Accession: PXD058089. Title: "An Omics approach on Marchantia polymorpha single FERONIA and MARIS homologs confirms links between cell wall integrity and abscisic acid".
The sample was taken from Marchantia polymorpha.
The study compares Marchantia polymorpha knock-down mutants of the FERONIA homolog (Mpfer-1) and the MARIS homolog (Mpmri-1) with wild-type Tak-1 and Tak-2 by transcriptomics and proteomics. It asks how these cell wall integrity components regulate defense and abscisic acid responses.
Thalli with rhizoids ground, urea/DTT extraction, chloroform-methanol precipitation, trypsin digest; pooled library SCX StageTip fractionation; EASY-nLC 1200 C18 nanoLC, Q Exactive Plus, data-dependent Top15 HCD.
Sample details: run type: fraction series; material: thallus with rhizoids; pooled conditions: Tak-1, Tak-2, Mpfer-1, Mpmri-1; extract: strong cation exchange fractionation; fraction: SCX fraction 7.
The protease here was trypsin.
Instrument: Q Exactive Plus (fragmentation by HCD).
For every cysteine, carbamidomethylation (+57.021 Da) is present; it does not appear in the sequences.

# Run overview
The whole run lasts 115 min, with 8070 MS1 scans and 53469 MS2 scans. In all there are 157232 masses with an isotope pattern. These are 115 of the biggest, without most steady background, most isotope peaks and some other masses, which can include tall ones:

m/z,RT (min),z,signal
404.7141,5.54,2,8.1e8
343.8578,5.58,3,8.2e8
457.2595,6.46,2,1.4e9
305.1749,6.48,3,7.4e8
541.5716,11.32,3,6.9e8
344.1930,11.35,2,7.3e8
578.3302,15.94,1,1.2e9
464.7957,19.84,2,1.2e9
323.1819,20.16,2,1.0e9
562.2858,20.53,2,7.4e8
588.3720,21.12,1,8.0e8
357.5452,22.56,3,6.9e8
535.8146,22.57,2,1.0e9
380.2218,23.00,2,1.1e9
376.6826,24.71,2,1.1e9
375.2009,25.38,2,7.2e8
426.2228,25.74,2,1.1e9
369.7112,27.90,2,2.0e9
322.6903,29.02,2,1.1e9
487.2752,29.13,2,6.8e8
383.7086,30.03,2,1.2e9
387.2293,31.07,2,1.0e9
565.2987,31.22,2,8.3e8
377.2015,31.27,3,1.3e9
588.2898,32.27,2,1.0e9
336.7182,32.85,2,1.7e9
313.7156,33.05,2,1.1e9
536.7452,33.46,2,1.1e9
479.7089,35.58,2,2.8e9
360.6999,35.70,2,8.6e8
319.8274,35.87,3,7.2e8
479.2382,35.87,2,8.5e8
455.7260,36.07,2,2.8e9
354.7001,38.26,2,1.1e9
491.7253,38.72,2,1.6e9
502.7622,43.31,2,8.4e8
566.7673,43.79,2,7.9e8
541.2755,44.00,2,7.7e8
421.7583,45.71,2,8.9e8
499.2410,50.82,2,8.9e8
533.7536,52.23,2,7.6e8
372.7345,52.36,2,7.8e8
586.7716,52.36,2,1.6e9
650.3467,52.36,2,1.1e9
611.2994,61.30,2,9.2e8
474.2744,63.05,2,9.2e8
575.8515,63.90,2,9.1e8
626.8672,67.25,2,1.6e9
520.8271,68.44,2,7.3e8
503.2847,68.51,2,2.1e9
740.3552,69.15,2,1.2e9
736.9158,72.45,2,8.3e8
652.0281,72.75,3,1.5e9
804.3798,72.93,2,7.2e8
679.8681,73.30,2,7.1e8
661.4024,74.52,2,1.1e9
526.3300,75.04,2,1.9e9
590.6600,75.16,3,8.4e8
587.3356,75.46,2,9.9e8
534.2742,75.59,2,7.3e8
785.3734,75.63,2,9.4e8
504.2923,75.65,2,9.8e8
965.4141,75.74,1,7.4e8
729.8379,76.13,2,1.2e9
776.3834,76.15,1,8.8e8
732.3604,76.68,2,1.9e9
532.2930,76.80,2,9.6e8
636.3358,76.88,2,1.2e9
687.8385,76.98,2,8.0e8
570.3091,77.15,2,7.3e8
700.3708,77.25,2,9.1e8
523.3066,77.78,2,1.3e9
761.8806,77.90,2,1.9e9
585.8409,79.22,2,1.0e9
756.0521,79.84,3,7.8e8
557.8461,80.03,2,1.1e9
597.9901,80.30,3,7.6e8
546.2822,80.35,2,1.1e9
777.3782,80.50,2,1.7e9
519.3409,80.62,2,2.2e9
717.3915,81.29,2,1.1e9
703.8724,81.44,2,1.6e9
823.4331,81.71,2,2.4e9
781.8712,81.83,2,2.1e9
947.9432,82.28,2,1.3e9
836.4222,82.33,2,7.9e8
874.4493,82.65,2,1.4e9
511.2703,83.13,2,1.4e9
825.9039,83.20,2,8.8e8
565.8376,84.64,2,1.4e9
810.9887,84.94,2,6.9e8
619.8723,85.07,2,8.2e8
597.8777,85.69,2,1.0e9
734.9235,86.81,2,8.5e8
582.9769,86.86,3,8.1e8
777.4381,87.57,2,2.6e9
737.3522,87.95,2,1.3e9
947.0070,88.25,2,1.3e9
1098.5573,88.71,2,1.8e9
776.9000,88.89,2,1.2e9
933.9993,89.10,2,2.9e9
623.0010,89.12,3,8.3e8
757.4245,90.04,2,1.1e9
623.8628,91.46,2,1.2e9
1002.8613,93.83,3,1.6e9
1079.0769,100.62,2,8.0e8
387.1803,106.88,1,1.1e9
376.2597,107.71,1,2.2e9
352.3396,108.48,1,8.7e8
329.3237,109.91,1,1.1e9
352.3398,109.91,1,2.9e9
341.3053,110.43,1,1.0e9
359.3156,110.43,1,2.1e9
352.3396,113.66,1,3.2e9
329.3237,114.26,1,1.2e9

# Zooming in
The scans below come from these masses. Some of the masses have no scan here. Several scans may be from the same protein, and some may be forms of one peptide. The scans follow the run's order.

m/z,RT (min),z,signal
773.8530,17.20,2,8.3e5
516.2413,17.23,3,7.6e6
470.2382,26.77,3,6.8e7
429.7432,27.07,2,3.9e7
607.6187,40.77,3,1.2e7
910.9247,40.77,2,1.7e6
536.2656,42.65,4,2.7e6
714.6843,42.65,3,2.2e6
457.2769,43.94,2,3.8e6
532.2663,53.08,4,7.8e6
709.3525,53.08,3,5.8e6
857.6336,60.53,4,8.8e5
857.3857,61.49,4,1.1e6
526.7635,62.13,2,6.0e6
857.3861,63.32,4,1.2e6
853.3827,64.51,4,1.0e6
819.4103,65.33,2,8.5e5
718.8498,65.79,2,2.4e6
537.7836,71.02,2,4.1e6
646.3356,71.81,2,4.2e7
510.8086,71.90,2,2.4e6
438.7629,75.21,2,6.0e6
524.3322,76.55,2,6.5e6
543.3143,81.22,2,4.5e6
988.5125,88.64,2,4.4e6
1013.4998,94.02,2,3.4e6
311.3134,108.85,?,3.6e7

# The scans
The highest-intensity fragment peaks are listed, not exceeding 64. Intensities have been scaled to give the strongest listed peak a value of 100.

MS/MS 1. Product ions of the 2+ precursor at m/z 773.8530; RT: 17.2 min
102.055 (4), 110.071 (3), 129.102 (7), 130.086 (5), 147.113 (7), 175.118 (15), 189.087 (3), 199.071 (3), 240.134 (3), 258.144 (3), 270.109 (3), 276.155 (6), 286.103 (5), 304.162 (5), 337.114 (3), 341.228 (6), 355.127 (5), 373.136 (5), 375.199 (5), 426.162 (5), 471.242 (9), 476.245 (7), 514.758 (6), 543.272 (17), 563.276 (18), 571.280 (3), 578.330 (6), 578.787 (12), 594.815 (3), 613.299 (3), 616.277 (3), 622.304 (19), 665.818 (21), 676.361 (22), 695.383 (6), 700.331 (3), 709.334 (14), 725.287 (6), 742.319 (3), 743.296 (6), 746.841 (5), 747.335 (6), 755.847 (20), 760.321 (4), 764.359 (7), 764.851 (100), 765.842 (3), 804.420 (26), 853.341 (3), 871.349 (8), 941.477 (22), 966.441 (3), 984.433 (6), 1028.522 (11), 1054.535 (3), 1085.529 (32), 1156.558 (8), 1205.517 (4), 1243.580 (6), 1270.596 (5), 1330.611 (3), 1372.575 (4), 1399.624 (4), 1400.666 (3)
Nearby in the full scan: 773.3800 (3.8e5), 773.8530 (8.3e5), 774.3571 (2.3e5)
Peak identities: y1 +R 175.118, y2 +E 304.162, y3 +A 375.199, y4 +T 476.245, y5 +S 563.276, y6 +L 676.361, y7 +Q 804.420, y8 +H 941.477, y8²⁺ 471.242, y9 +S 1028.522, y9²⁺ 514.758, y10 +G 1085.529, y10²⁺ 543.272, y11 +A 1156.558, y11²⁺ 578.787, y12²⁺ +S 622.304, y13²⁺ +S 665.818, y14²⁺ +S 709.334, b8 743.296, b9 +Q 871.349, b10 +L 984.433, b14 1372.575, y12-H2O²⁺ 613.299, y14-H2O²⁺ 700.331, b2-H2O 199.071, b3-H2O 286.103, b4-H2O 373.136, b8-H2O 725.287, b9-H2O 853.341, a1 102.055, a2 189.087, prec-H2O²⁺ 764.851, imm(H) 110.071
Potential peptides:
1. ESSSAGSHQLSTAER (prob. 0.90)
Protein: E3 UFM1-protein ligase 1 homolog (AXG93_4012s1090, A0A176VJP9)

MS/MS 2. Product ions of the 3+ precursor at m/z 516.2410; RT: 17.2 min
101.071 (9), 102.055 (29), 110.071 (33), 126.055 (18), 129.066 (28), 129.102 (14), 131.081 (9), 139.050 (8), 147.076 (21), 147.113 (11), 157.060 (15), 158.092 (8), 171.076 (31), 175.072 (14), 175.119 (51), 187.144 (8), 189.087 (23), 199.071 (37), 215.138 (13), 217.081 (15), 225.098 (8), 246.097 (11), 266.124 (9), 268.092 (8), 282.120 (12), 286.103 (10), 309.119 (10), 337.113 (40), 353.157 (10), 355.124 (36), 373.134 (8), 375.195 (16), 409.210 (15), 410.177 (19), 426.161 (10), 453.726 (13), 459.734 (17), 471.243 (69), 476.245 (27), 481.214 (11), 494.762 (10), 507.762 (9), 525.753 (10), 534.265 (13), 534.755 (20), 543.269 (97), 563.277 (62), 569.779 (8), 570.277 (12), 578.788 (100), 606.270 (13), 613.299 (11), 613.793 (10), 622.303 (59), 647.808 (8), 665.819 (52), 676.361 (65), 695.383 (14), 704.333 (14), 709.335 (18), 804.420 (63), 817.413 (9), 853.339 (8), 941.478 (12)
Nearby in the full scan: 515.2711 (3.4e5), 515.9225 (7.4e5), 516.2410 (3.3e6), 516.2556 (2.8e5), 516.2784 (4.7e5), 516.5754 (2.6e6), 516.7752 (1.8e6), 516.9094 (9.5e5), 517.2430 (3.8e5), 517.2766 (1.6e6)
The same neutral mass as scan 1, at another charge and at about the same time. The peaks in common include that scan's y7, y8, y8²⁺, y10²⁺, y11²⁺, y12²⁺, y13²⁺ and y14²⁺.
Peak identities: y1 +R 175.119, y3 +AE 375.195, y4 +T 476.245, y5 +S 563.277, y6 +L 676.361, y7 +Q 804.420, y8 +H 941.478, y8²⁺ 471.243, y10²⁺ +GS 543.269, y11²⁺ +A 578.788, y12²⁺ +S 622.303, y13²⁺ +S 665.819, y14²⁺ +S 709.335, b2 +ES 217.081, y1-NH3 158.092, y10-H2O²⁺ 534.265, y10-NH3²⁺ 534.755, y11-H2O²⁺ 569.779, y11-NH3²⁺ 570.277, y12-H2O²⁺ 613.299, y12-NH3²⁺ 613.793, b2-H2O 199.071, b3-H2O 286.103, b4-H2O 373.134, b9-H2O 853.339, a1 102.055, a2 189.087, internal AG 129.066, internal SS-CO 147.076, internal SS-H2O 157.060, internal SS 175.072, internal SH 225.098, internal HQ 266.124, internal GSH 282.120, internal SHQ 353.157, internal GSHQ 410.177, imm(Q) 101.071, imm(H) 110.071
Potential peptides:
1. ESSSAGSHQLSTAER (prob. 0.99)
Protein: E3 UFM1-protein ligase 1 homolog (AXG93_4012s1090, A0A176VJP9)

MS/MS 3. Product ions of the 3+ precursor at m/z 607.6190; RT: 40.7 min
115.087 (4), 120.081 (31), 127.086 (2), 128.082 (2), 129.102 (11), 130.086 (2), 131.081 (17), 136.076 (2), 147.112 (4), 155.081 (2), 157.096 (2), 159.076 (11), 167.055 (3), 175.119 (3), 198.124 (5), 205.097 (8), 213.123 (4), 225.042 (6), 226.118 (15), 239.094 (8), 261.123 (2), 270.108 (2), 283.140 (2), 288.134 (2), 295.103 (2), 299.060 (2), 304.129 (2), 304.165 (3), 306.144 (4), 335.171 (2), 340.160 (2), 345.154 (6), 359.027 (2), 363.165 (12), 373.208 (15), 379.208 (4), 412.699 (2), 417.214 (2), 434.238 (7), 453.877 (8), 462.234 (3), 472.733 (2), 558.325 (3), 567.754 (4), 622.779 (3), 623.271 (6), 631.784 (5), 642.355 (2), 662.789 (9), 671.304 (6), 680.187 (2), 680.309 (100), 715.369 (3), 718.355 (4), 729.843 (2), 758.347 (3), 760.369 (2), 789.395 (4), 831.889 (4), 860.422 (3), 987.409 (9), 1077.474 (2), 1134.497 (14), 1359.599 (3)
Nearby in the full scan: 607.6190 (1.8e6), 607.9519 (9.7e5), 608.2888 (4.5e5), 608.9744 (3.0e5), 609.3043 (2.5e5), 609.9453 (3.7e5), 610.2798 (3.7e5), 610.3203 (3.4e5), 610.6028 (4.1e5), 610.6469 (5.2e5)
Peak identities: y1 +K 147.112, y3 +PE 373.208, y5 +GK 558.325, y6 +C 718.355, y7 +A 789.395, y8 +A 860.422, y10 +GC 1077.474, y11 +G 1134.497, y11²⁺ 567.754, y12²⁺ +Q 631.784, y13 +P 1359.599, y13²⁺ 680.309, y14²⁺ +V 729.843, y15²⁺ +G 758.347, y16²⁺ +F 831.889, b2 +SA 159.076, b3 +F 306.144, b4 +G 363.165, b5 +V 462.234, y1-H2O 129.102, y1-NH3 130.086, y12-H2O²⁺ 622.779, y12-NH3²⁺ 623.271, y13-H2O²⁺ 671.304, b3-H2O 288.134, b4-H2O 345.154, a2 131.081, a4 335.171, a5 434.238, internal GV 157.096, internal PQ-CO 198.124, internal FG 205.097, internal PQ 226.118, internal PQG 283.140, internal FGV 304.165, internal PQGG 340.160, imm(F) 120.081
Potential peptides:
1. SAFGVPQGGCAACGKPEK (prob. 0.99)
Protein: Uncharacterized protein (AXG93_1024s1090, A0A176VPW9)

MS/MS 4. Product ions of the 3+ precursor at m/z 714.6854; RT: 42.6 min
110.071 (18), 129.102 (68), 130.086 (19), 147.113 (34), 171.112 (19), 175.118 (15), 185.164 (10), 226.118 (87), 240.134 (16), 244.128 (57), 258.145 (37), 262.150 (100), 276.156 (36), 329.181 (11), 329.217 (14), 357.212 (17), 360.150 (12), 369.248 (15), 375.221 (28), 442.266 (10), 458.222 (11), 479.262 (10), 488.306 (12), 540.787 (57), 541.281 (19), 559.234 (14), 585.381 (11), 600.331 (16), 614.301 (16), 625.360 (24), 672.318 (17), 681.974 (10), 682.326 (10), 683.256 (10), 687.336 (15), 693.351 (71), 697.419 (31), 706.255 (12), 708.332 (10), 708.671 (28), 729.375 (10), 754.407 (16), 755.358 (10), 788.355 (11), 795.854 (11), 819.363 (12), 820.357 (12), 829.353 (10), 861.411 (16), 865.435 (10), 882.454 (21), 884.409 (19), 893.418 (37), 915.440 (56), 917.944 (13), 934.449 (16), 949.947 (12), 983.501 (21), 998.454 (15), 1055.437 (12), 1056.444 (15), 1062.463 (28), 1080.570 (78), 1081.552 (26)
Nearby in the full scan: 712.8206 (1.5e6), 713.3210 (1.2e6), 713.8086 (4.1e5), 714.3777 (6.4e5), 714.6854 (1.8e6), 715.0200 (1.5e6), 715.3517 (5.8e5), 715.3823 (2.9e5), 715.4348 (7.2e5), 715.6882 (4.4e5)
Peak identities: y1 +K 147.113, y2 +E 276.156, y3 +V 375.221, y4 +L 488.306, y5 +H 625.360, y6 +E 754.407, y7 +Q 882.454, y8 +T 983.501, y9 +P 1080.570, y9²⁺ 540.787, y10²⁺ +M[Oxidation] 614.301, y15²⁺ 893.418, y16²⁺ +I 949.947, b3 +GSV 244.128, b4 +I 357.212, b7 +KED 729.375, b9 +AD 915.440, b9²⁺ 458.222, b10 +M[Oxidation] 1062.463, b16²⁺ 884.409, b18²⁺ +VE 998.454, y1-H2O 129.102, y1-NH3 130.086, y2-H2O 258.145, y7-NH3 865.435, y14-H2O²⁺ 820.357, y15-CH4SO²⁺ 861.411, b3-H2O 226.118, b15-NH3²⁺ 819.363, a4 329.217, prec-CH4SO³⁺ 693.351, prec-H2O³⁺ 708.671, internal EHLV 479.262, imm(H) 110.071
Potential peptides:
1. GSVIKEDADM[Oxidation]PTQEHLVEK (prob. 0.99)
Protein: E3 UFM1-protein ligase 1 homolog (AXG93_4012s1090, A0A176VJP9)

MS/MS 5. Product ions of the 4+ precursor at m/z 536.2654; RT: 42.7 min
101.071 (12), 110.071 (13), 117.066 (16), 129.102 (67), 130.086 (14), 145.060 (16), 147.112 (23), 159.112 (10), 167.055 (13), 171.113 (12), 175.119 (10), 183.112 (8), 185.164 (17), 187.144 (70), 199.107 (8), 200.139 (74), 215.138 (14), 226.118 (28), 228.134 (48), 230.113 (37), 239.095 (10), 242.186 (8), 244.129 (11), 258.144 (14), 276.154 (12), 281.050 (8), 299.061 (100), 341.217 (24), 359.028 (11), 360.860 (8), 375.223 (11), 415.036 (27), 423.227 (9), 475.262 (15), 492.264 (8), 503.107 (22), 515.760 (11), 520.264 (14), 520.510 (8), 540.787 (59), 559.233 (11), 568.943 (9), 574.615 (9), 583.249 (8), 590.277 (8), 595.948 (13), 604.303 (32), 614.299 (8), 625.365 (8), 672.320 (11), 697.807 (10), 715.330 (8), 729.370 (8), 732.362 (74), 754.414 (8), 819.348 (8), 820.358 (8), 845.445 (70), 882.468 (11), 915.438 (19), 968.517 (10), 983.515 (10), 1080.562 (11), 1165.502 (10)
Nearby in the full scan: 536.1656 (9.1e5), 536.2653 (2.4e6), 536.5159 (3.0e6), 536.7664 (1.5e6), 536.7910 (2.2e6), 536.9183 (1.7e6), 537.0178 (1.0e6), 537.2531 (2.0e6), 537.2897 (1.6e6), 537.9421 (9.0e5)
The same neutral mass as scan 4, in a different charge state and at about the same time. Recurring here: that scan's y3, y5, y6, y7, y8, y9, y9²⁺ and y10²⁺.
Peak identities: y1 +K 147.112, y2 +E 276.154, y3 +V 375.223, y5 +HL 625.365, y6 +E 754.414, y7 +Q 882.468, y8 +T 983.515, y8²⁺ 492.264, y9 +P 1080.562, y9²⁺ 540.787, y9³⁺ 360.860, y10²⁺ +M[Oxidation] 614.299, y15³⁺ 595.948, b2 +GS 145.060, b3 +V 244.129, b7 729.370, b9 +AD 915.438, y1-H2O 129.102, y1-NH3 130.086, y2-H2O 258.144, y14-H2O²⁺ 820.358, b3-H2O 226.118, b15-NH3²⁺ 819.348, a2 117.066, prec-CH4SO⁴⁺ 520.264, imm(Q) 101.071, imm(H) 110.071, prec-CH4SO⁴⁺ M+1 520.510
Potential peptides:
1. GSVIKEDADM[Oxidation]PTQEHLVEK (prob. 0.99)
Protein: E3 UFM1-protein ligase 1 homolog (AXG93_4012s1090, A0A176VJP9)

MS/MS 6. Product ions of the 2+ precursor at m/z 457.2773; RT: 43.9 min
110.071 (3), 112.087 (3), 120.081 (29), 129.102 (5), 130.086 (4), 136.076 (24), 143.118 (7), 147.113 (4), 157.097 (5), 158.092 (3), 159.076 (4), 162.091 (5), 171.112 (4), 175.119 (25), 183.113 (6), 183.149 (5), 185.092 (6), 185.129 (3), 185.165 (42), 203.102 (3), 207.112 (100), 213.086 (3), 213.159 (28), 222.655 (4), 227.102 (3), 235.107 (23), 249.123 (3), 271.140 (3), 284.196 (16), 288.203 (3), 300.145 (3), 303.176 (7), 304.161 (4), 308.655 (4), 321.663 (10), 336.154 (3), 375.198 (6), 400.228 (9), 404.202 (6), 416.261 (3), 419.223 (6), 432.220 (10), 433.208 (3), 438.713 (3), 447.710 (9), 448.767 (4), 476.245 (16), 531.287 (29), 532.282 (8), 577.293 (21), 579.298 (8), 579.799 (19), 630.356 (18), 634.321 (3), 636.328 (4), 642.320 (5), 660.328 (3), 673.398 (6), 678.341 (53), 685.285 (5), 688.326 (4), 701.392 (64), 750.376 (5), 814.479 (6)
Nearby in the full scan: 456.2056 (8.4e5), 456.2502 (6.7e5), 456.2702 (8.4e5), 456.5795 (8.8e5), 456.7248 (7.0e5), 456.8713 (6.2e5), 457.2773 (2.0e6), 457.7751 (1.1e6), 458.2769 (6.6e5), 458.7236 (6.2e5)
Peak identities: y1 +R 175.119, y3 +AG 303.176, y4 +E 432.220, y5 +V 531.287, y6 +V 630.356, y7 +A 701.392, y8 +L 814.479, b2 +VL 213.159, b3 +A 284.196, y1-NH3 158.092, a2 185.165, prec-NH3²⁺ 448.767, imm(R-NH3) 112.087
Potential peptides:
1. VLAVVEAGR (prob. 0.99)
Protein: SMP-30/Gluconolactonase/LRE-like region domain-containing protein (AXG93_2886s1010, A0A176WMQ8)

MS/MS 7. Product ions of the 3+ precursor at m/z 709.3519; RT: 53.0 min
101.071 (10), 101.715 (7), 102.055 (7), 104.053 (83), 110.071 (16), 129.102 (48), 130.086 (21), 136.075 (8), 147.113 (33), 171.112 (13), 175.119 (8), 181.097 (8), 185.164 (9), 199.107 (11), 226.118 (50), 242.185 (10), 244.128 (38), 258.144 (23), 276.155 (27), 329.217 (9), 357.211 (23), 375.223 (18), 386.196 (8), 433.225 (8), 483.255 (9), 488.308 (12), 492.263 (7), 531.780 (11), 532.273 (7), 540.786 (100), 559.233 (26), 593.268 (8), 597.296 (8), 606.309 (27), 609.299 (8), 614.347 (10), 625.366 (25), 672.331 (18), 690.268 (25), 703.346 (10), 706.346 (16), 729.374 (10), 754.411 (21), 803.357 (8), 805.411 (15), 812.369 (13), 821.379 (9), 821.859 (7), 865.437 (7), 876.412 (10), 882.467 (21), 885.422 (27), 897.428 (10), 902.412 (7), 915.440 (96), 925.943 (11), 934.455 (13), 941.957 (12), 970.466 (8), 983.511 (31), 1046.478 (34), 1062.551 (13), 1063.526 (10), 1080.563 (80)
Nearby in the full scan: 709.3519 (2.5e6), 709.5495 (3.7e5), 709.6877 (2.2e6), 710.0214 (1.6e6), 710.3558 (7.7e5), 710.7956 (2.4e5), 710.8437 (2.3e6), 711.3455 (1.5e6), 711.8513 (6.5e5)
Compared with scan 5, the neutral mass is about 16.00 Da lighter. The peaks in common include scan 5's y3, y5, y6, y7, y8, y8²⁺, y9 and y9²⁺. Shifted by that mass, divided by the ion's charge: that scan's y10²⁺ to 606.309.
Peak identities: y1 +K 147.113, y2 +E 276.155, y3 +V 375.223, y4 +L 488.308, y5 +H 625.366, y6 +E 754.411, y7 +Q 882.467, y8 +T 983.511, y8²⁺ 492.263, y9 +P 1080.563, y9²⁺ 540.786, y10²⁺ +M 606.309, y14²⁺ 821.379, y15²⁺ +K 885.422, y16²⁺ +I 941.957, b3 +GSV 244.128, b4 +I 357.211, b6 +KE 614.347, b7 +D 729.374, b9 +AD 915.440, b10 +M 1046.478, b16²⁺ 876.412, b17²⁺ +V 925.943, y1-H2O 129.102, y1-NH3 130.086, y2-H2O 258.144, y7-NH3 865.437, y7-NH3²⁺ 433.225, y8-H2O²⁺ 483.255, y9-H2O 1062.551, y9-NH3 1063.526, y9-H2O²⁺ 531.780, y9-NH3²⁺ 532.273, y10-H2O²⁺ 597.296, y14-H2O²⁺ 812.369, b3-H2O 226.118, b9-H2O 897.428, a4 329.217, prec-H2O³⁺ 703.346, internal PT-CO 171.112, internal PT-H2O 181.097, internal PT 199.107, internal IK 242.185, internal PTQEH 593.268, internal PTQEHL 706.346, imm(Q) 101.071, imm(E) 102.055, imm(M) 104.053, imm(H) 110.071
Potential peptides:
1. GSVIKEDADMPTQEHLVEK (prob. 0.99)
Protein: E3 UFM1-protein ligase 1 homolog (AXG93_4012s1090, A0A176VJP9)

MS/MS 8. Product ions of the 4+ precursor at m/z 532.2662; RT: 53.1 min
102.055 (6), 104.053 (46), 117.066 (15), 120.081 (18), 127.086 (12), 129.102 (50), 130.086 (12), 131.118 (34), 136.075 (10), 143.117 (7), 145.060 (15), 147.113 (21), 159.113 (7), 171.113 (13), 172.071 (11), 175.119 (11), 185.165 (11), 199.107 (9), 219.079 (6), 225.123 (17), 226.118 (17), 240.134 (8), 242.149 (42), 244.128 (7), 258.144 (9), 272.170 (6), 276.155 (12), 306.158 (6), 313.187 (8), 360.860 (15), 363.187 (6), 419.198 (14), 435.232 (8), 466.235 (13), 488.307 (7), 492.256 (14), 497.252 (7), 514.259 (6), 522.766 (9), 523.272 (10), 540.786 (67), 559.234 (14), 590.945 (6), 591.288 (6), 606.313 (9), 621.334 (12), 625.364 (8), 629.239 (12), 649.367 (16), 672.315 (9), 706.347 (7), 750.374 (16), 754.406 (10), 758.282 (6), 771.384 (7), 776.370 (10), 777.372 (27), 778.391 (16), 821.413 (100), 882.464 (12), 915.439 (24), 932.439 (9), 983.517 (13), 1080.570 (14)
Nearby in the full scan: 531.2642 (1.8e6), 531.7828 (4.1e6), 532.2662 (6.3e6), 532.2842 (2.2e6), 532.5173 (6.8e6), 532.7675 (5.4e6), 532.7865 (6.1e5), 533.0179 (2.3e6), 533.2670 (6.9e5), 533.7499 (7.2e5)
Same neutral mass as scan 7, at another charge and at about the same time. The peaks in common include scan 7's y4, y5, y6, y7, y8, y8²⁺, y9 and y9²⁺.
Peak identities: y1 +K 147.113, y2 +E 276.155, y4 +LV 488.307, y5 +H 625.364, y5²⁺ 313.187, y6 +E 754.406, y7 +Q 882.464, y8 +T 983.517, y8²⁺ 492.256, y9 +P 1080.570, y9²⁺ 540.786, y9³⁺ 360.860, b2 +GS 145.060, b3 +V 244.128, b9 915.439, y1-H2O 129.102, y1-NH3 130.086, y2-H2O 258.144, b3-H2O 226.118, a2 117.066, internal PTQEHL 706.347, imm(E) 102.055, imm(M) 104.053
Potential peptides:
1. GSVIKEDADMPTQEHLVEK (prob. 0.99)
Protein: E3 UFM1-protein ligase 1 homolog (AXG93_4012s1090, A0A176VJP9)

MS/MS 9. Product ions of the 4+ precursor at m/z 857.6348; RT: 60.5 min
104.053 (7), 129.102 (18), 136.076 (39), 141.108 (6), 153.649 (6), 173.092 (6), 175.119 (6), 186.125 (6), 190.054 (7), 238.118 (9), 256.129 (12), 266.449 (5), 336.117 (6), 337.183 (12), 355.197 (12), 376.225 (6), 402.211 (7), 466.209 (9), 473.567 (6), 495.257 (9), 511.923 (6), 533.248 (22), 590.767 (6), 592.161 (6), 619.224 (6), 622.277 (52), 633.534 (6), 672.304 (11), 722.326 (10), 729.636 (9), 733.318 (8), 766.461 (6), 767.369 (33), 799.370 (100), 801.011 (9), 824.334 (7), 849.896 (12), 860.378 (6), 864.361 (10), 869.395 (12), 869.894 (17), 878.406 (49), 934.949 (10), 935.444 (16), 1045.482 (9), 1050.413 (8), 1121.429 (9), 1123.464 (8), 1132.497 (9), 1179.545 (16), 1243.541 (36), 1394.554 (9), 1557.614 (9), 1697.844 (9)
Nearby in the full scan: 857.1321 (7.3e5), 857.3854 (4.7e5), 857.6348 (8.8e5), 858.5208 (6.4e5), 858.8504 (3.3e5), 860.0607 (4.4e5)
Peak identities: y1 +R 175.119, y4 +SGM[Oxidation] 466.209, y12 1243.541, y12²⁺ 622.277, y14²⁺ +TV 722.326, y16²⁺ +PG 799.370, y16³⁺ 533.248, y17²⁺ +T 849.896, y18²⁺ +G 878.406, y19²⁺ +I 934.949, b6 733.318, b7 +M 864.361, b9 +GE 1050.413, b13 1394.554, b14 +Y 1557.614, y4-CH4SO 402.211, y16-CH4SO²⁺ 767.369, y18-H2O²⁺ 869.395, y18-NH3²⁺ 869.894, y24-H2O²⁺ 1179.545, internal AT 173.092, internal GTP-H2O 238.118, internal GTP 256.129, internal N[Deamidated]GY 336.117, internal PGTV 355.197, imm(M) 104.053, imm(Y) 136.076, y19²⁺ M+1 935.444
Potential peptides:
1. MKQDTEMGEATN[Deamidated]GYIGTPGTVPVSHAGNDSGM[Oxidation]R via the M+2 peak (prob. 0.90)
Protein: CASP-like protein 2U1 (P0DH82)

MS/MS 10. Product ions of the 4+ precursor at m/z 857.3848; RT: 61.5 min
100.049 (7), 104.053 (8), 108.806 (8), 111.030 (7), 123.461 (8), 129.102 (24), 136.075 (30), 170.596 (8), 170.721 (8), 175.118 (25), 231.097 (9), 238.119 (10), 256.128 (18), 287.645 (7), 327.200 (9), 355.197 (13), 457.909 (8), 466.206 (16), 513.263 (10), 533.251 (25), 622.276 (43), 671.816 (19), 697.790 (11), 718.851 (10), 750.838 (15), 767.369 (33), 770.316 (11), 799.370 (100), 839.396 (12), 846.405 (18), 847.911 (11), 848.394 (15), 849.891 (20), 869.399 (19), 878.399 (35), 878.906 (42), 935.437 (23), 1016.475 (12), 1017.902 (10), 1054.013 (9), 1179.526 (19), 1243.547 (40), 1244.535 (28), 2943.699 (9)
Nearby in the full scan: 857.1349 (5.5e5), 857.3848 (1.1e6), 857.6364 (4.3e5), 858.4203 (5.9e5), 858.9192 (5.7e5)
Peak identities: y1 +R 175.118, y4 +SGM[Oxidation] 466.206, y12 1243.547, y12²⁺ 622.276, y13²⁺ +V 671.816, y15²⁺ +GT 750.838, y16²⁺ +P 799.370, y16³⁺ 533.251, y17²⁺ +T 849.891, y18²⁺ +G 878.399, y20²⁺ +YI 1016.475, b13²⁺ 697.790, y16-CH4SO²⁺ 767.369, y18-CH4SO²⁺ 846.405, y18-H2O²⁺ 869.399, y24-H2O²⁺ 1179.526, y25-NH3²⁺ 1244.535, b14-H2O²⁺ 770.316, internal TE 231.097, internal GTP-H2O 238.119, internal GTP 256.128, internal PGTV 355.197, imm(M) 104.053, imm(Y) 136.075, y18²⁺ M+1 878.906
Potential peptides:
1. MKQDTEMGEATN[Deamidated]GYIGTPGTVPVSHAGNDSGM[Oxidation]R via the M+1 peak (prob. 0.70)
2. MKQDTEMGEATNGYIGTPGTVPVSHAGNDSGM[Oxidation]R via the M+2 peak (prob. 0.15)
Deamidation and a 13C precursor both add about 1 Da.
Protein: CASP-like protein 2U1 (P0DH82)

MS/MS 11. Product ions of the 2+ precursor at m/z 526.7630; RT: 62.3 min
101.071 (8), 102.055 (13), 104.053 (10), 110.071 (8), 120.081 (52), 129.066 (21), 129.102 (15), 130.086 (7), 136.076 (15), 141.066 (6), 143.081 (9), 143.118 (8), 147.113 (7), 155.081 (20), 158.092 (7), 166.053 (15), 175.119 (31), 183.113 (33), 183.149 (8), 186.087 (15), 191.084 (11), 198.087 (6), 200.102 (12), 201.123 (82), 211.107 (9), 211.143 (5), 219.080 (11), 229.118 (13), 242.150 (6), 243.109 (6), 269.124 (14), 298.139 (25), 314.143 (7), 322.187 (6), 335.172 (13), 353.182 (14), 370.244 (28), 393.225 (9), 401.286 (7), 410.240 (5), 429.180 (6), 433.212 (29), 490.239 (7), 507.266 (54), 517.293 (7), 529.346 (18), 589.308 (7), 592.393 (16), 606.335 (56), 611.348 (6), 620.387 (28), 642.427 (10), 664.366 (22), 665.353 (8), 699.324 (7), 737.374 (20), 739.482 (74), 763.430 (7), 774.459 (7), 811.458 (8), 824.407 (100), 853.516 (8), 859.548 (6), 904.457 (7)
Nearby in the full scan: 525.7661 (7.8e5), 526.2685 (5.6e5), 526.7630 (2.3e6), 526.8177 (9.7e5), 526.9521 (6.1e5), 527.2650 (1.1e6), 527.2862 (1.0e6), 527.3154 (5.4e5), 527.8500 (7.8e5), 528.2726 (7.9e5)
Peak identities: y1 +R 175.119, y2 +F 322.187, y3 +A 393.225, y4 +N 507.266, y5 +V 606.335, y6 +M 737.374, y7 +S 824.407, b2 +EV 229.118, y1-NH3 158.092, y4-NH3 490.239, y5-NH3 589.308, b2-H2O 211.107, b3-H2O 298.139, b4-H2O 429.180, a1 102.055, a2 201.123, internal NA 186.087, internal SM-CO 191.084, internal SM 219.080, imm(M) 104.053, imm(F) 120.081
Potential peptides:
1. EVSMVNAFR (prob. 0.99)
Protein: Small ribosomal subunit protein mS29 (Mp_1g12500, A0AAF6APE1)

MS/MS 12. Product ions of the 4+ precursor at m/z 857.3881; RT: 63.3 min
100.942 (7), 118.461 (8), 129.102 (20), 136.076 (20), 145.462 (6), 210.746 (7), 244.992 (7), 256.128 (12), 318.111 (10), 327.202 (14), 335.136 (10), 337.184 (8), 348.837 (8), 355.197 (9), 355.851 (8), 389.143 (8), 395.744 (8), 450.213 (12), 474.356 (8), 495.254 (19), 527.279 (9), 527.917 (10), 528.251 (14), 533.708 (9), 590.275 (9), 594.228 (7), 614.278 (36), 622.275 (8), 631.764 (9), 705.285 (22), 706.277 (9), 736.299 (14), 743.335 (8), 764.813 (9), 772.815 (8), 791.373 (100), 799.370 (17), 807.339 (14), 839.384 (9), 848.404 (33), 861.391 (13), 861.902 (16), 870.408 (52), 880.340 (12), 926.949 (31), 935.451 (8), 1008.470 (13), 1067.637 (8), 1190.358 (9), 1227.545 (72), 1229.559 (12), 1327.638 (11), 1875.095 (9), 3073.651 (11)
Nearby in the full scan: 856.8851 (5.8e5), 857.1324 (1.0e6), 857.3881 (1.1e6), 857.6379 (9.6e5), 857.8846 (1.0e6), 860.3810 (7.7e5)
Peak identities: y4 450.213, y7 +GND 736.299, y8 +A 807.339, y12 1227.545, y12²⁺ 614.278, y16²⁺ 791.373, y16³⁺ 527.917, y18²⁺ +GT 870.408, y19²⁺ +I 926.949, y20²⁺ +Y 1008.470, b7 880.340, b9²⁺ +GE 533.708, b13²⁺ 705.285, y18-H2O²⁺ 861.391, y18-NH3²⁺ 861.902, internal GTP 256.128, internal EMG 318.111, internal NGY 335.136, internal PGTV 355.197, imm(Y) 136.076, y16³⁺ M+1 528.251
Potential peptides:
1. M[Oxidation]KQDTEMGEATNGYIGTPGTVPVSHAGNDSGMR via the M+2 peak (prob. 0.50)
2. MKQDTEM[Oxidation]GEATNGYIGTPGTVPVSHAGNDSGMR via the M+2 peak (prob. 0.35)
The fragments leave the site open.
Protein: CASP-like protein 2U1 (P0DH82)

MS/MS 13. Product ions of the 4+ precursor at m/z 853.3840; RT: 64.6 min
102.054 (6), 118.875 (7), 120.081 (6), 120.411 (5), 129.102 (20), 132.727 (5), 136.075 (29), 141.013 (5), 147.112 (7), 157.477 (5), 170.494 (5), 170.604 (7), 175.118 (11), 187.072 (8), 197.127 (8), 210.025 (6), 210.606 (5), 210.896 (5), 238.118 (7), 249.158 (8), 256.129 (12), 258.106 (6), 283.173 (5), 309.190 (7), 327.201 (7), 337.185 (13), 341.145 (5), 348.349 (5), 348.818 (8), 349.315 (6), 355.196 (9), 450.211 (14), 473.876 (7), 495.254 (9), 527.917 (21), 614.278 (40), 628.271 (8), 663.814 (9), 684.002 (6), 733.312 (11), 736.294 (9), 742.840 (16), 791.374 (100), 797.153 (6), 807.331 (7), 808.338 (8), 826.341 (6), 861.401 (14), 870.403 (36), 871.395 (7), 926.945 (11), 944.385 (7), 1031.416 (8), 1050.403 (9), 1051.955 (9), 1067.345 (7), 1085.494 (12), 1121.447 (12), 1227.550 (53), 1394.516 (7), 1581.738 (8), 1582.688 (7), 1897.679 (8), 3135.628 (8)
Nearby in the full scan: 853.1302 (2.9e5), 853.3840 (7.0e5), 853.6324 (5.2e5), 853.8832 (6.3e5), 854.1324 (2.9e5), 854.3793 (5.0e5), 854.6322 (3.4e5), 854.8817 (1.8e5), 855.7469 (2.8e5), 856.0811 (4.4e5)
Peak identities: y1 +R 175.118, y4 +SGM 450.211, y7 +GND 736.294, y8 +A 807.331, y9 +H 944.385, y10 +S 1031.416, y12 +PV 1227.550, y12²⁺ 614.278, y13²⁺ +V 663.814, y15²⁺ +GT 742.840, y16 +P 1581.738, y16²⁺ 791.374, y16³⁺ 527.917, y18²⁺ +GT 870.403, y19²⁺ +I 926.945, b6 733.312, b9 +MGE 1050.403, b10 +A 1121.447, y18-H2O²⁺ 861.401, y22-H2O²⁺ 1085.494, internal GE 187.072, internal VP 197.127, internal GTP-H2O 238.118, internal GTP 256.129, internal GEA 258.106, internal PGTV 355.196, imm(E) 102.054, imm(Y) 136.075, y8 M+1 808.338
Potential peptides:
1. MKQDTEMGEATN[Deamidated]GYIGTPGTVPVSHAGNDSGMR via the M+1 peak (prob. 0.85)
Protein: CASP-like protein 2U1 (P0DH82)

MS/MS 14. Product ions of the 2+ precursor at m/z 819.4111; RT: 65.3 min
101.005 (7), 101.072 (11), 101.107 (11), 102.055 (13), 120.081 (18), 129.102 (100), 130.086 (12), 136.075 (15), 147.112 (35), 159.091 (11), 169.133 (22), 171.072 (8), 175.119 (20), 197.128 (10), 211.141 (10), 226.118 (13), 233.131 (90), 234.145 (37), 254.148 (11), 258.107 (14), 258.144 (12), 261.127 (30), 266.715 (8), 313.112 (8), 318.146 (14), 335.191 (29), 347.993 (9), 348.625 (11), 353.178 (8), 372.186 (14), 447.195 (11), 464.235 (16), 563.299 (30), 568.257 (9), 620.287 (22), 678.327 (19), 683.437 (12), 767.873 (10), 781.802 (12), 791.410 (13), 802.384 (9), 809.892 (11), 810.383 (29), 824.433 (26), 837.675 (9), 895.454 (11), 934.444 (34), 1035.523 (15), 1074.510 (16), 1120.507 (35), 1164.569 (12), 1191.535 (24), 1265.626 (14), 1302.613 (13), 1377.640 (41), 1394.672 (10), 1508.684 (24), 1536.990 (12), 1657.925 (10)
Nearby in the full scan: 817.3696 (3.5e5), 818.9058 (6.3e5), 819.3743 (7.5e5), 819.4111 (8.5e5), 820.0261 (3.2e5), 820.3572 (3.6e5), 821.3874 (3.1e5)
Peak identities: y1 +K 147.112, y2 +S 234.145, y3 +T 335.191, y4 +E 464.235, y5 +V 563.299, y6 +D 678.327, y7 +L 791.410, y9 +ML 1035.523, y10 +E 1164.569, y11 +T 1265.626, y12 +E 1394.672, b3 +KNE 372.186, b9 1074.510, b11 +VE 1302.613, y1-H2O 129.102, y1-NH3 130.086, y12-NH3 1377.640, b2-NH3 226.118, a1 101.107, prec-H2O²⁺ 809.892, prec-NH3²⁺ 810.383, imm(E) 102.055
Potential peptides:
1. KNETEMLLDVETSK via the M+1 peak (prob. 0.99)
Protein: mannose-6-phosphate isomerase (MARPO_0082s0088, A0A2R6WKB4)

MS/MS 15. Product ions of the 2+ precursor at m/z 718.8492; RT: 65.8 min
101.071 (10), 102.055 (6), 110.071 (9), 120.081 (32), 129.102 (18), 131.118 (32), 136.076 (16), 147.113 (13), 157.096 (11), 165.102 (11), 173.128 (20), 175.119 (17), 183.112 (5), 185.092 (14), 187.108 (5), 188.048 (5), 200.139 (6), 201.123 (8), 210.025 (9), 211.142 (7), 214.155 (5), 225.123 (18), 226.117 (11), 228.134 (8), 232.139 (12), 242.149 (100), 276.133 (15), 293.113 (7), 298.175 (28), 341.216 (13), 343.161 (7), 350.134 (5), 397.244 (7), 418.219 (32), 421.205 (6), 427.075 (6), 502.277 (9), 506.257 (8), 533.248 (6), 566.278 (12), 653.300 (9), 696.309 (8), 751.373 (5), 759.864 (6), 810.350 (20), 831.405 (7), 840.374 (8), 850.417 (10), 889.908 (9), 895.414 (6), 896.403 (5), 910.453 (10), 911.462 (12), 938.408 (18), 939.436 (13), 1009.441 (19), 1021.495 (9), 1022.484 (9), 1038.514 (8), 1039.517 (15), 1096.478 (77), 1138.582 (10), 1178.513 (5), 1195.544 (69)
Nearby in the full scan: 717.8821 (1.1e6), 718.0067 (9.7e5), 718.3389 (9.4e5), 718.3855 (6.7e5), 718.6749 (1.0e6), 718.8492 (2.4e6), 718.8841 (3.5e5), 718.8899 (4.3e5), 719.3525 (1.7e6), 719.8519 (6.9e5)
Peak identities: y1 +R 175.119, y2 +G 232.139, y3 +W 418.219, y4 +D 533.248, y5 +Y 696.309, y6 +N 810.350, y7 +Q 938.408, y8 +A 1009.441, y9 +S 1096.478, y10 +V 1195.544, b2 +LQ 242.149, b3 +V 341.216, y10-NH3 1178.513, y11-H2O²⁺ 653.300, b2-NH3 225.123, a2 214.155, internal VS 187.108, internal QV-CO 200.139, internal QV 228.134, imm(Q) 101.071, imm(Y) 136.076
Potential peptides:
1. LQVSAQNYDWGR (prob. 0.99)
Protein: mannose-6-phosphate isomerase (MARPO_0082s0088, A0A2R6WKB4)

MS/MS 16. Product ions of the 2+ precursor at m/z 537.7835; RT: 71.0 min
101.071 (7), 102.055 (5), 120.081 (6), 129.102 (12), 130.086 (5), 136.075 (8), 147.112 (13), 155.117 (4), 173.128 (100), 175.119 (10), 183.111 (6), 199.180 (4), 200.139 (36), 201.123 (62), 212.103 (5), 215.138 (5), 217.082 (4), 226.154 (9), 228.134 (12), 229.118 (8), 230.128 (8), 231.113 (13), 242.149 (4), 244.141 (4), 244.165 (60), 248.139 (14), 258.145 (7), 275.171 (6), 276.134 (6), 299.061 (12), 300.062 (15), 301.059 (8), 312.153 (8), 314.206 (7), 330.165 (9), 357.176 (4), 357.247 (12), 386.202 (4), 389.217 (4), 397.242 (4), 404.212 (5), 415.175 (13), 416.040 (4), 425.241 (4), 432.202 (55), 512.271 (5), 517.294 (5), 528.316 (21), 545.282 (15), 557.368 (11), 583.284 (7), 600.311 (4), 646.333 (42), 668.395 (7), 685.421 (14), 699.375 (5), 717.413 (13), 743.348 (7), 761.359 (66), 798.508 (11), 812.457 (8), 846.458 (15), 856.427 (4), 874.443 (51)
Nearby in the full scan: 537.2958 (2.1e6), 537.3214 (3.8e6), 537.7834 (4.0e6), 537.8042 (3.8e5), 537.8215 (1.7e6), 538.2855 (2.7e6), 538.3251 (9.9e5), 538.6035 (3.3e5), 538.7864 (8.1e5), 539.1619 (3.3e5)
Peak identities: y1 +R 175.119, y3 +PC 432.202, y4 +I 545.282, y5 +T 646.333, y6 +D 761.359, y7 +L 874.443, b2 +SL 201.123, b3 +L 314.206, y3-NH3 415.175, y6-H2O 743.348, y7-H2O 856.427, b2-H2O 183.111, b5-H2O 512.271, a2 173.128, internal TI 215.138, internal DT 217.082, internal LD 229.118, internal LDT-H2O 312.153, internal LDT 330.165
Potential peptides:
1. SLLDTIPCR (prob. 0.99)
Protein: Small ribosomal subunit protein mS29 (Mp_1g12500, A0AAF6APE1)
Probably mixed in: QFIQTVLPK (2+, m/z 537.32): y1 147.112, y2 244.165, b2 276.134, y3 357.247, b3 389.217, y5 557.368, y6 685.421, y7 798.508

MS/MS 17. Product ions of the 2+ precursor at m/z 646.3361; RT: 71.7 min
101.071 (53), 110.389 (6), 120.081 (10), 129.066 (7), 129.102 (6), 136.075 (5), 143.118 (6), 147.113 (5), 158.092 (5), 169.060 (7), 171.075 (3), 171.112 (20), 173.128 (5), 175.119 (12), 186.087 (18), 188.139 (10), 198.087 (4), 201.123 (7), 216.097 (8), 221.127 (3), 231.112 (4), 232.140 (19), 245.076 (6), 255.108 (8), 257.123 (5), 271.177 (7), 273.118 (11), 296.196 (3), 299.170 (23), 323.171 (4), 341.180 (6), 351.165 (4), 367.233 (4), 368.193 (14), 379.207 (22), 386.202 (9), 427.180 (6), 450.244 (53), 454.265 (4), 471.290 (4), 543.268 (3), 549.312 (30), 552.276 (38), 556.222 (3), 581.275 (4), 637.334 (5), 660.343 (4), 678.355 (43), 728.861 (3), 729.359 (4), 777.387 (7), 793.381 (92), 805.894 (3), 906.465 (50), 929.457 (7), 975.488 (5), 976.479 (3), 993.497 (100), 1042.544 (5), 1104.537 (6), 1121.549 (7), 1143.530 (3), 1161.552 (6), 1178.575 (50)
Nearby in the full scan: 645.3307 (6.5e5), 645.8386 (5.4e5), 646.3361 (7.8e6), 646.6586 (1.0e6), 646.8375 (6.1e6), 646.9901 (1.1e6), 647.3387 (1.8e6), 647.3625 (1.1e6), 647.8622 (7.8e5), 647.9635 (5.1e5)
Peak identities: y1 +R 175.119, y2 +G 232.140, y3 +F 379.207, y4 +A 450.244, y5 +V 549.312, y6 +E 678.355, y7 +D 793.381, y8 +L 906.465, y9 +S 993.497, y10 +Q 1121.549, y11 +G 1178.575, b2 +IG 171.112, b3 +Q 299.170, b4 +S 386.202, y1-NH3 158.092, y6-H2O 660.343, y9-H2O 975.488, y9-NH3 976.479, y10-NH3 1104.537, y10-H2O²⁺ 552.276, y11-NH3 1161.552, y11-NH3²⁺ 581.275, b4-H2O 368.193, a2 143.118, a3 271.177, prec-H2O²⁺ 637.334, internal SL-CO 173.128, internal GQ 186.087, internal QS-H2O 198.087, internal SL 201.123, internal QS 216.097, internal DE 245.076, internal GQS-H2O 255.108, internal GQS 273.118, imm(Q) 101.071, imm(F) 120.081
Potential peptides:
1. IGQSLDEVAFGR (prob. 0.99)
Protein: Uncharacterized protein (AXG93_1024s1090, A0A176VPW9)

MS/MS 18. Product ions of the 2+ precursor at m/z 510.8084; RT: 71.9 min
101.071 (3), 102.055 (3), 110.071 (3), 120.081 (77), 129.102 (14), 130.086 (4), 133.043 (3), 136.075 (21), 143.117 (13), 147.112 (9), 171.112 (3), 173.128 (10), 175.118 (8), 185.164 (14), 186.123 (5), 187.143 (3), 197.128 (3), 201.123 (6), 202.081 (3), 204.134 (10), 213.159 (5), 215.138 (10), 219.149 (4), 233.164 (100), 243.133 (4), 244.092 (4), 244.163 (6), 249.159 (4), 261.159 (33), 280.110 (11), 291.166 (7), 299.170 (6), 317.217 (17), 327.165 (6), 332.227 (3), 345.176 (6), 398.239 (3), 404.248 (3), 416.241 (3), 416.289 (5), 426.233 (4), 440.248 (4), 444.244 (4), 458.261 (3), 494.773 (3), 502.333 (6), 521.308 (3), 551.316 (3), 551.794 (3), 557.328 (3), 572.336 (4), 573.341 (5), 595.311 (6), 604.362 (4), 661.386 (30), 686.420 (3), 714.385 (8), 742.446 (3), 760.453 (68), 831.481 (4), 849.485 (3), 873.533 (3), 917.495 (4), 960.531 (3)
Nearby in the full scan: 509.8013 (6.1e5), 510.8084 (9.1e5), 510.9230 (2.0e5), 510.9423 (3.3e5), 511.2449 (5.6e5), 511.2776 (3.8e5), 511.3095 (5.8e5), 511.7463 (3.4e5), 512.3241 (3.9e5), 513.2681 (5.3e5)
Peak identities: y1 +K 147.112, y2 +G 204.134, y3 +L 317.217, y4 +V 416.289, y6 +ST 604.362, y7 +G 661.386, y8 +V 760.453, y9 +I 873.533, b2 +FI 261.159, y1-H2O 129.102, y1-NH3 130.086, y2-H2O 186.123, y8-H2O 742.446, a2 233.164, internal LG-CO 143.117, internal LG 171.112, internal TV-CO 173.128, internal IV-CO 185.164, internal TV 201.123, internal IV 213.159, internal VGST 345.176, imm(F) 120.081
Potential peptides:
1. FIVGSTVLGK (prob. 0.99)
Protein: SMP-30/Gluconolactonase/LRE-like region domain-containing protein (AXG93_2886s1010, A0A176WMQ8)

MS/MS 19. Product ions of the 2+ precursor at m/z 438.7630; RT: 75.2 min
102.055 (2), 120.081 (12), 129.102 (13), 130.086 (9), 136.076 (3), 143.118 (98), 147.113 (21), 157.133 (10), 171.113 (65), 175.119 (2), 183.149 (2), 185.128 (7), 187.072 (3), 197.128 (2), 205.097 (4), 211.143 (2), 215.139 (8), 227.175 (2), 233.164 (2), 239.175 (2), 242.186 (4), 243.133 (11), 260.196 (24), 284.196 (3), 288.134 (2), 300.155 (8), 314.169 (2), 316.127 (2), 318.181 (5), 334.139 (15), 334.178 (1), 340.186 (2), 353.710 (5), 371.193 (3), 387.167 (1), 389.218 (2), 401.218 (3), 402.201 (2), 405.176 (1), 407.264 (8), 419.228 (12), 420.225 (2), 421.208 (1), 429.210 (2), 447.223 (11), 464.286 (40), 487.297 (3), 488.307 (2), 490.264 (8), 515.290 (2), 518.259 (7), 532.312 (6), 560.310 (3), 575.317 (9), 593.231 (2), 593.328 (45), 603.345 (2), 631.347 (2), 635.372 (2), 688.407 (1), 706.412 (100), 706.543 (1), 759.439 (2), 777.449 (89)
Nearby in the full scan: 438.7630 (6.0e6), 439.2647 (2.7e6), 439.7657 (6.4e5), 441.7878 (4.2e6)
Peak identities: y1 +K 147.113, y2 +L 260.196, y3 +F 407.264, y4 +G 464.286, y5 +E 593.328, y6 +L 706.412, y6²⁺ 353.710, y7 +A 777.449, b2 +VA 171.113, b3 +L 284.196, y1-H2O 129.102, y1-NH3 130.086, y2-H2O 242.186, y5-H2O 575.317, y6-H2O 688.407, y7-H2O 759.439, a2 143.118, internal AL-CO 157.133, internal AL 185.128, internal EG 187.072, internal GF 205.097, internal LE-CO 215.139, internal LE 243.133, internal LEG 300.155, internal ALE 314.169, internal EGF-H2O 316.127, internal GFL 318.181, internal EGF 334.139, internal ALEG 371.193, internal LEGF 447.223, imm(E) 102.055, imm(F) 120.081
Potential peptides:
1. VALEGFLK (prob. 0.99)
Protein: Small ribosomal subunit protein mS29 (Mp_1g12500, A0AAF6APE1)

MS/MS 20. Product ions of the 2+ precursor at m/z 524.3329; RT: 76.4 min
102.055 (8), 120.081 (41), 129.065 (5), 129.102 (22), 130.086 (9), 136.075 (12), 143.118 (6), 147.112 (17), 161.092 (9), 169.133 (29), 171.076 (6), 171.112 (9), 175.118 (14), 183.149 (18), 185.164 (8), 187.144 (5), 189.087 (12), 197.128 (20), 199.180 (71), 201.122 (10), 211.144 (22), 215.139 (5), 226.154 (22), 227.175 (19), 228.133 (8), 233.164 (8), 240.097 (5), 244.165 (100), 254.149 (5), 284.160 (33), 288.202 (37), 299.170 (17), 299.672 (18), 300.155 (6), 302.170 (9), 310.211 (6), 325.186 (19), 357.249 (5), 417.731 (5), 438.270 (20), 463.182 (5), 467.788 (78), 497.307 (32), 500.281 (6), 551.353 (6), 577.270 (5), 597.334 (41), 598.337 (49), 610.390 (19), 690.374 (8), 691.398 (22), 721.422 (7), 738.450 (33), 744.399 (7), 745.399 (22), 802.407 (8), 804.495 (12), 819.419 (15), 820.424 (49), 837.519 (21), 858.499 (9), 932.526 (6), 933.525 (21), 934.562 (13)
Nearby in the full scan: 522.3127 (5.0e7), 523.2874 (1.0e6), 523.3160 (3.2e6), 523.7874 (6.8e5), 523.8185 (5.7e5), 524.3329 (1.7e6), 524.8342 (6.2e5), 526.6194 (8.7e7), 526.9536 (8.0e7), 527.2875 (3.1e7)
Peak identities: y1 +K 147.112, y2 +P 244.165, y5 +PGV 497.307, y6 +L 610.390, y7 +Q 738.450, y8 +V 837.519, y9 +P 934.562, y9²⁺ 467.788, b2 +LP 211.144, b3 +V 310.211, b4 +Q 438.270, b5 +L 551.353, b8 +PGV 804.495, y1-H2O 129.102, y1-NH3 130.086, y2-H2O 226.154, y7-NH3 721.422, a2 183.149, internal PGV 254.149, internal PVQ 325.186
Potential peptides:
1. LPVQLPGVPK (prob. 0.99)
Protein: Small ribosomal subunit protein mS29 (Mp_1g12500, A0AAF6APE1)

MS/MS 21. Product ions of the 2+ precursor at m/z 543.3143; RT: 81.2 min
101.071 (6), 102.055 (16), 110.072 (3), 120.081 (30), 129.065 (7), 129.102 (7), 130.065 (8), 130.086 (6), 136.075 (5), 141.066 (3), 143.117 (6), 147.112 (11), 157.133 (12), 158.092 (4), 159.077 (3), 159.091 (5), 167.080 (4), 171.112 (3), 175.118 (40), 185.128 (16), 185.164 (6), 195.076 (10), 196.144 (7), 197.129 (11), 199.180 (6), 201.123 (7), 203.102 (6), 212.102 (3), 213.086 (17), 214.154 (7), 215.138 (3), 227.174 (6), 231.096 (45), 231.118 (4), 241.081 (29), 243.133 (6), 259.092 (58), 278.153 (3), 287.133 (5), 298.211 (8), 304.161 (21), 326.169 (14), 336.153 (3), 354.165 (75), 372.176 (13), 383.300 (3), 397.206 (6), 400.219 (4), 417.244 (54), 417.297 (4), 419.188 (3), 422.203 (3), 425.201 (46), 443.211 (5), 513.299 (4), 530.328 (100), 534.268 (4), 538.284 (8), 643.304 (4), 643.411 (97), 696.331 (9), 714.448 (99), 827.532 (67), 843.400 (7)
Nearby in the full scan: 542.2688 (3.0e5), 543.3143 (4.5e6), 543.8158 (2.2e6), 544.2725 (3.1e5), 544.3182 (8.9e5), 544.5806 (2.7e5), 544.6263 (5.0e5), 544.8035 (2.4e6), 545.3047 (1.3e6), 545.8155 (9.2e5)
Peak identities: y1 +R 175.118, y2 +E 304.161, y3 +L 417.244, y4 +L 530.328, y5 +L 643.411, y6 +A 714.448, y7 +L 827.532, b2 +EE 259.092, b3 +L 372.176, b4 +A 443.211, y1-NH3 158.092, y2-NH3 287.133, y3-NH3 400.219, y4-NH3 513.299, b2-H2O 241.081, b3-H2O 354.165, b4-H2O 425.201, b5-H2O 538.284, a1 102.055, a2 231.096, internal LA-CO 157.133, internal LA 185.128, internal LL-CO 199.180, internal EL-CO 215.138, internal LL 227.174, internal EL 243.133, internal LAL 298.211
Potential peptides:
1. EELALLLER (prob. 0.99)
Protein: mannose-6-phosphate isomerase (MARPO_0082s0088, A0A2R6WKB4)

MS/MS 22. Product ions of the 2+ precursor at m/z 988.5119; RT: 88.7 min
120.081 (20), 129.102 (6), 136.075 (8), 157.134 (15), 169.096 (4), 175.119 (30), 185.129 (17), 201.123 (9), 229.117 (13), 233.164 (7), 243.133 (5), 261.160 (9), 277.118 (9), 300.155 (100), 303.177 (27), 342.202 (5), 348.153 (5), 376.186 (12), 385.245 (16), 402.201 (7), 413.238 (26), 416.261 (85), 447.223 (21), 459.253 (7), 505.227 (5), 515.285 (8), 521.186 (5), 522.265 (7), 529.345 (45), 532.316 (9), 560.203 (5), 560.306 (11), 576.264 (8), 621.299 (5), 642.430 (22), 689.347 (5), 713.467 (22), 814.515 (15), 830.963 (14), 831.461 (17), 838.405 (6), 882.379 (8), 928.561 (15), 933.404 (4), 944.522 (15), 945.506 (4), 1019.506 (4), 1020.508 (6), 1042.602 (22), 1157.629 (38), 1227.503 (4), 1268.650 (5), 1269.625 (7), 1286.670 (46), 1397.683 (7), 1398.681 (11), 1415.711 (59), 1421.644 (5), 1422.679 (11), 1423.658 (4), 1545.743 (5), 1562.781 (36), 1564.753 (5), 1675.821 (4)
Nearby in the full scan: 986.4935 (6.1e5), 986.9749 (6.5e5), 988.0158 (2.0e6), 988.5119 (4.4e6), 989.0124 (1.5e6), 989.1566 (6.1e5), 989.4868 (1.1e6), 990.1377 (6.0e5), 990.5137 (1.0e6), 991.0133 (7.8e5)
Peak identities: y1 +R 175.119, y2 +Q 303.177, y3 +L 416.261, y4 +I 529.345, y5 +L 642.430, y6 +A 713.467, y7 +T 814.515, y8 +N 928.561, y9 +N 1042.602, y10 +D 1157.629, y11 +E 1286.670, y12 +E 1415.711, y13 +F 1562.781, b2 +AL 185.129, b3 +D 300.155, b4 +L 413.238, b5 +F 560.306, b6 +E 689.347, y11-H2O 1268.650, y12-NH3 1398.681, y13-NH3 1545.743, a2 157.134, a4 385.245, a5 532.316, internal LD-CO 201.123, internal LD 229.117, internal LF-CO 233.164, internal LF 261.160, internal FE 277.118, internal LDL 342.202, internal DLF 376.186, internal DLFE 505.227, internal FEED 521.186, imm(F) 120.081
Potential peptides:
1. ALDLFEEDNNTALILQR via the M+1 peak (prob. 0.99)
Protein: E3 UFM1-protein ligase 1 homolog (AXG93_4012s1090, A0A176VJP9)

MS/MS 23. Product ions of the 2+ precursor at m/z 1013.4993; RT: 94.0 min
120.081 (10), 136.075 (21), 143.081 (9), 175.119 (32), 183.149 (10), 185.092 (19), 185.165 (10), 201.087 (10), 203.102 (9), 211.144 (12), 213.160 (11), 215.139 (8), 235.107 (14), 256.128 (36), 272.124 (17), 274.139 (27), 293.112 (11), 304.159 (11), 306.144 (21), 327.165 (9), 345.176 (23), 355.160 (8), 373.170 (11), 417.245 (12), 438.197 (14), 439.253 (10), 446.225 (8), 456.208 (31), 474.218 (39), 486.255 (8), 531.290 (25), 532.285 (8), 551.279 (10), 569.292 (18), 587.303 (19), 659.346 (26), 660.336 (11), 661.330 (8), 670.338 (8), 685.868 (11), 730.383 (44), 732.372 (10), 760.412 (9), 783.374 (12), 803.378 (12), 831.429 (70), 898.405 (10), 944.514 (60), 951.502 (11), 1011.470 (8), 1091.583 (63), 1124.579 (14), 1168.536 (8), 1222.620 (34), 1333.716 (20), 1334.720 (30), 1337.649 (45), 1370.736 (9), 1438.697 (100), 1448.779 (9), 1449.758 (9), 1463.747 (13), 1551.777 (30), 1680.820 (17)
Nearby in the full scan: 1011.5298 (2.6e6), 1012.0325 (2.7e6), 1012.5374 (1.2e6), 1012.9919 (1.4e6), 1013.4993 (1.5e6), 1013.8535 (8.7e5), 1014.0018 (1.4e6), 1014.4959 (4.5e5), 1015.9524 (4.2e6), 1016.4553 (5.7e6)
Peak identities: y1 +R 175.119, y2 +E 304.159, y3 +L 417.245, y4 +N 531.290, y5 +Q 659.346, y6 +A 730.383, y7 +T 831.429, y8 +L 944.514, y9 +F 1091.583, y10 +M 1222.620, y11 +D 1337.649, y12 +T 1438.697, y13 +I 1551.777, y14 +E 1680.820, b2 +TT 203.102, b3 +A 274.139, b4 +A 345.176, b5 +E 474.218, b6 +I 587.303, b8 +TD 803.378, b2-H2O 185.092, b3-H2O 256.128, b4-H2O 327.165, b5-H2O 456.208, b6-H2O 569.292, b7-H2O 670.338, a5 446.225, internal AA 143.081, internal AE 201.087, internal IT 215.139, internal AAE 272.124, internal TAAE 373.170, imm(F) 120.081
Potential peptides:
1. TTAAEITDMFLTAQNLER via the M+1 peak (prob. 0.99)
Protein: E3 UFM1-protein ligase 1 homolog (AXG93_4012s1090, A0A176VJP9)

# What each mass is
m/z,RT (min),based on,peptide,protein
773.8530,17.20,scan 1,ESSSAGSHQLSTAER,E3 UFM1-protein ligase 1 homolog (A0A176VJP9)
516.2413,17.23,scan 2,ESSSAGSHQLSTAER,E3 UFM1-protein ligase 1 homolog (A0A176VJP9)
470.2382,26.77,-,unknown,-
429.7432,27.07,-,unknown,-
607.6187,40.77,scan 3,SAFGVPQGGCAACGKPEK,Uncharacterized protein (A0A176VPW9)
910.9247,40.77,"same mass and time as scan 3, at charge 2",SAFGVPQGGCAACGKPEK,Uncharacterized protein (A0A176VPW9)
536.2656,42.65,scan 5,GSVIKEDADM[Oxidation]PTQEHLVEK,E3 UFM1-protein ligase 1 homolog (A0A176VJP9)
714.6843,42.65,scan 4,GSVIKEDADM[Oxidation]PTQEHLVEK,E3 UFM1-protein ligase 1 homolog (A0A176VJP9)
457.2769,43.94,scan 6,VLAVVEAGR,SMP-30/Gluconolactonase/LRE-like region domain-containing protein (A0A176WMQ8)
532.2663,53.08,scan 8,GSVIKEDADMPTQEHLVEK,E3 UFM1-protein ligase 1 homolog (A0A176VJP9)
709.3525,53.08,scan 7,GSVIKEDADMPTQEHLVEK,E3 UFM1-protein ligase 1 homolog (A0A176VJP9)
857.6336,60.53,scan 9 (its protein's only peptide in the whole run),MKQDTEMGEATN[Deamidated]GYIGTPGTVPVSHAGNDSGM[Oxidation]R via the M+2 peak,CASP-like protein 2U1 (P0DH82) (rests on one peptide)
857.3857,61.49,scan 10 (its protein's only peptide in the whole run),MKQDTEMGEATN[Deamidated]GYIGTPGTVPVSHAGNDSGM[Oxidation]R via the M+1 peak (uncertain),CASP-like protein 2U1 (P0DH82) (rests on one peptide)
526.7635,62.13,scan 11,EVSMVNAFR,Small ribosomal subunit protein mS29 (A0AAF6APE1)
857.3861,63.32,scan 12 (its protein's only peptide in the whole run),M[Oxidation]KQDTEMGEATNGYIGTPGTVPVSHAGNDSGMR via the M+2 peak (site uncertain),CASP-like protein 2U1 (P0DH82) (rests on one peptide)
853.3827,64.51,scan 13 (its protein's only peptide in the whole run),MKQDTEMGEATN[Deamidated]GYIGTPGTVPVSHAGNDSGMR via the M+1 peak,CASP-like protein 2U1 (P0DH82) (rests on one peptide)
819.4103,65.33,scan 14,KNETEMLLDVETSK via the M+1 peak,mannose-6-phosphate isomerase (A0A2R6WKB4)
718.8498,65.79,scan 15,LQVSAQNYDWGR,mannose-6-phosphate isomerase (A0A2R6WKB4)
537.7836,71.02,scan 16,SLLDTIPCR,Small ribosomal subunit protein mS29 (A0AAF6APE1)
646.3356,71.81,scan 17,IGQSLDEVAFGR,Uncharacterized protein (A0A176VPW9)
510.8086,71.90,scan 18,FIVGSTVLGK,SMP-30/Gluconolactonase/LRE-like region domain-containing protein (A0A176WMQ8)
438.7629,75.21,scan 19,VALEGFLK,Small ribosomal subunit protein mS29 (A0AAF6APE1)
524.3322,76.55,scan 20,LPVQLPGVPK,Small ribosomal subunit protein mS29 (A0AAF6APE1)
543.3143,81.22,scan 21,EELALLLER,mannose-6-phosphate isomerase (A0A2R6WKB4)
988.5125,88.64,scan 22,ALDLFEEDNNTALILQR via the M+1 peak,E3 UFM1-protein ligase 1 homolog (A0A176VJP9)
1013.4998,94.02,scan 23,TTAAEITDMFLTAQNLER via the M+1 peak,E3 UFM1-protein ligase 1 homolog (A0A176VJP9)
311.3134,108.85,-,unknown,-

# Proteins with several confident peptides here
- Scans 1, 2, 4, 5, 7, 8, 22 and 23: 4 peptides of E3 UFM1-protein ligase 1 homolog (AXG93_4012s1090, A0A176VJP9). These scans cover residues 498-516, 595-611, 616-633 and 645-659 of its 836 residues.
- Scans 3 and 17: 2 peptides of Uncharacterized protein (AXG93_1024s1090, A0A176VPW9). These scans cover residues 82-99 and 143-154 of its 189 residues.
- Scans 6 and 18: 2 peptides of SMP-30/Gluconolactonase/LRE-like region domain-containing protein (AXG93_2886s1010, A0A176WMQ8). These scans cover residues 57-66 and 103-111 of its 384 residues.
- Scans 11, 16, 19 and 20: 4 peptides of Small ribosomal subunit protein mS29 (Mp_1g12500, A0AAF6APE1). These scans cover residues 321-328, 332-340, 435-443 and 464-473 of its 531 residues.
- Scans 14, 15 and 21: 3 peptides of mannose-6-phosphate isomerase (MARPO_0082s0088, A0A2R6WKB4). These scans cover residues 4-15, 169-182 and 231-239 of its 440 residues.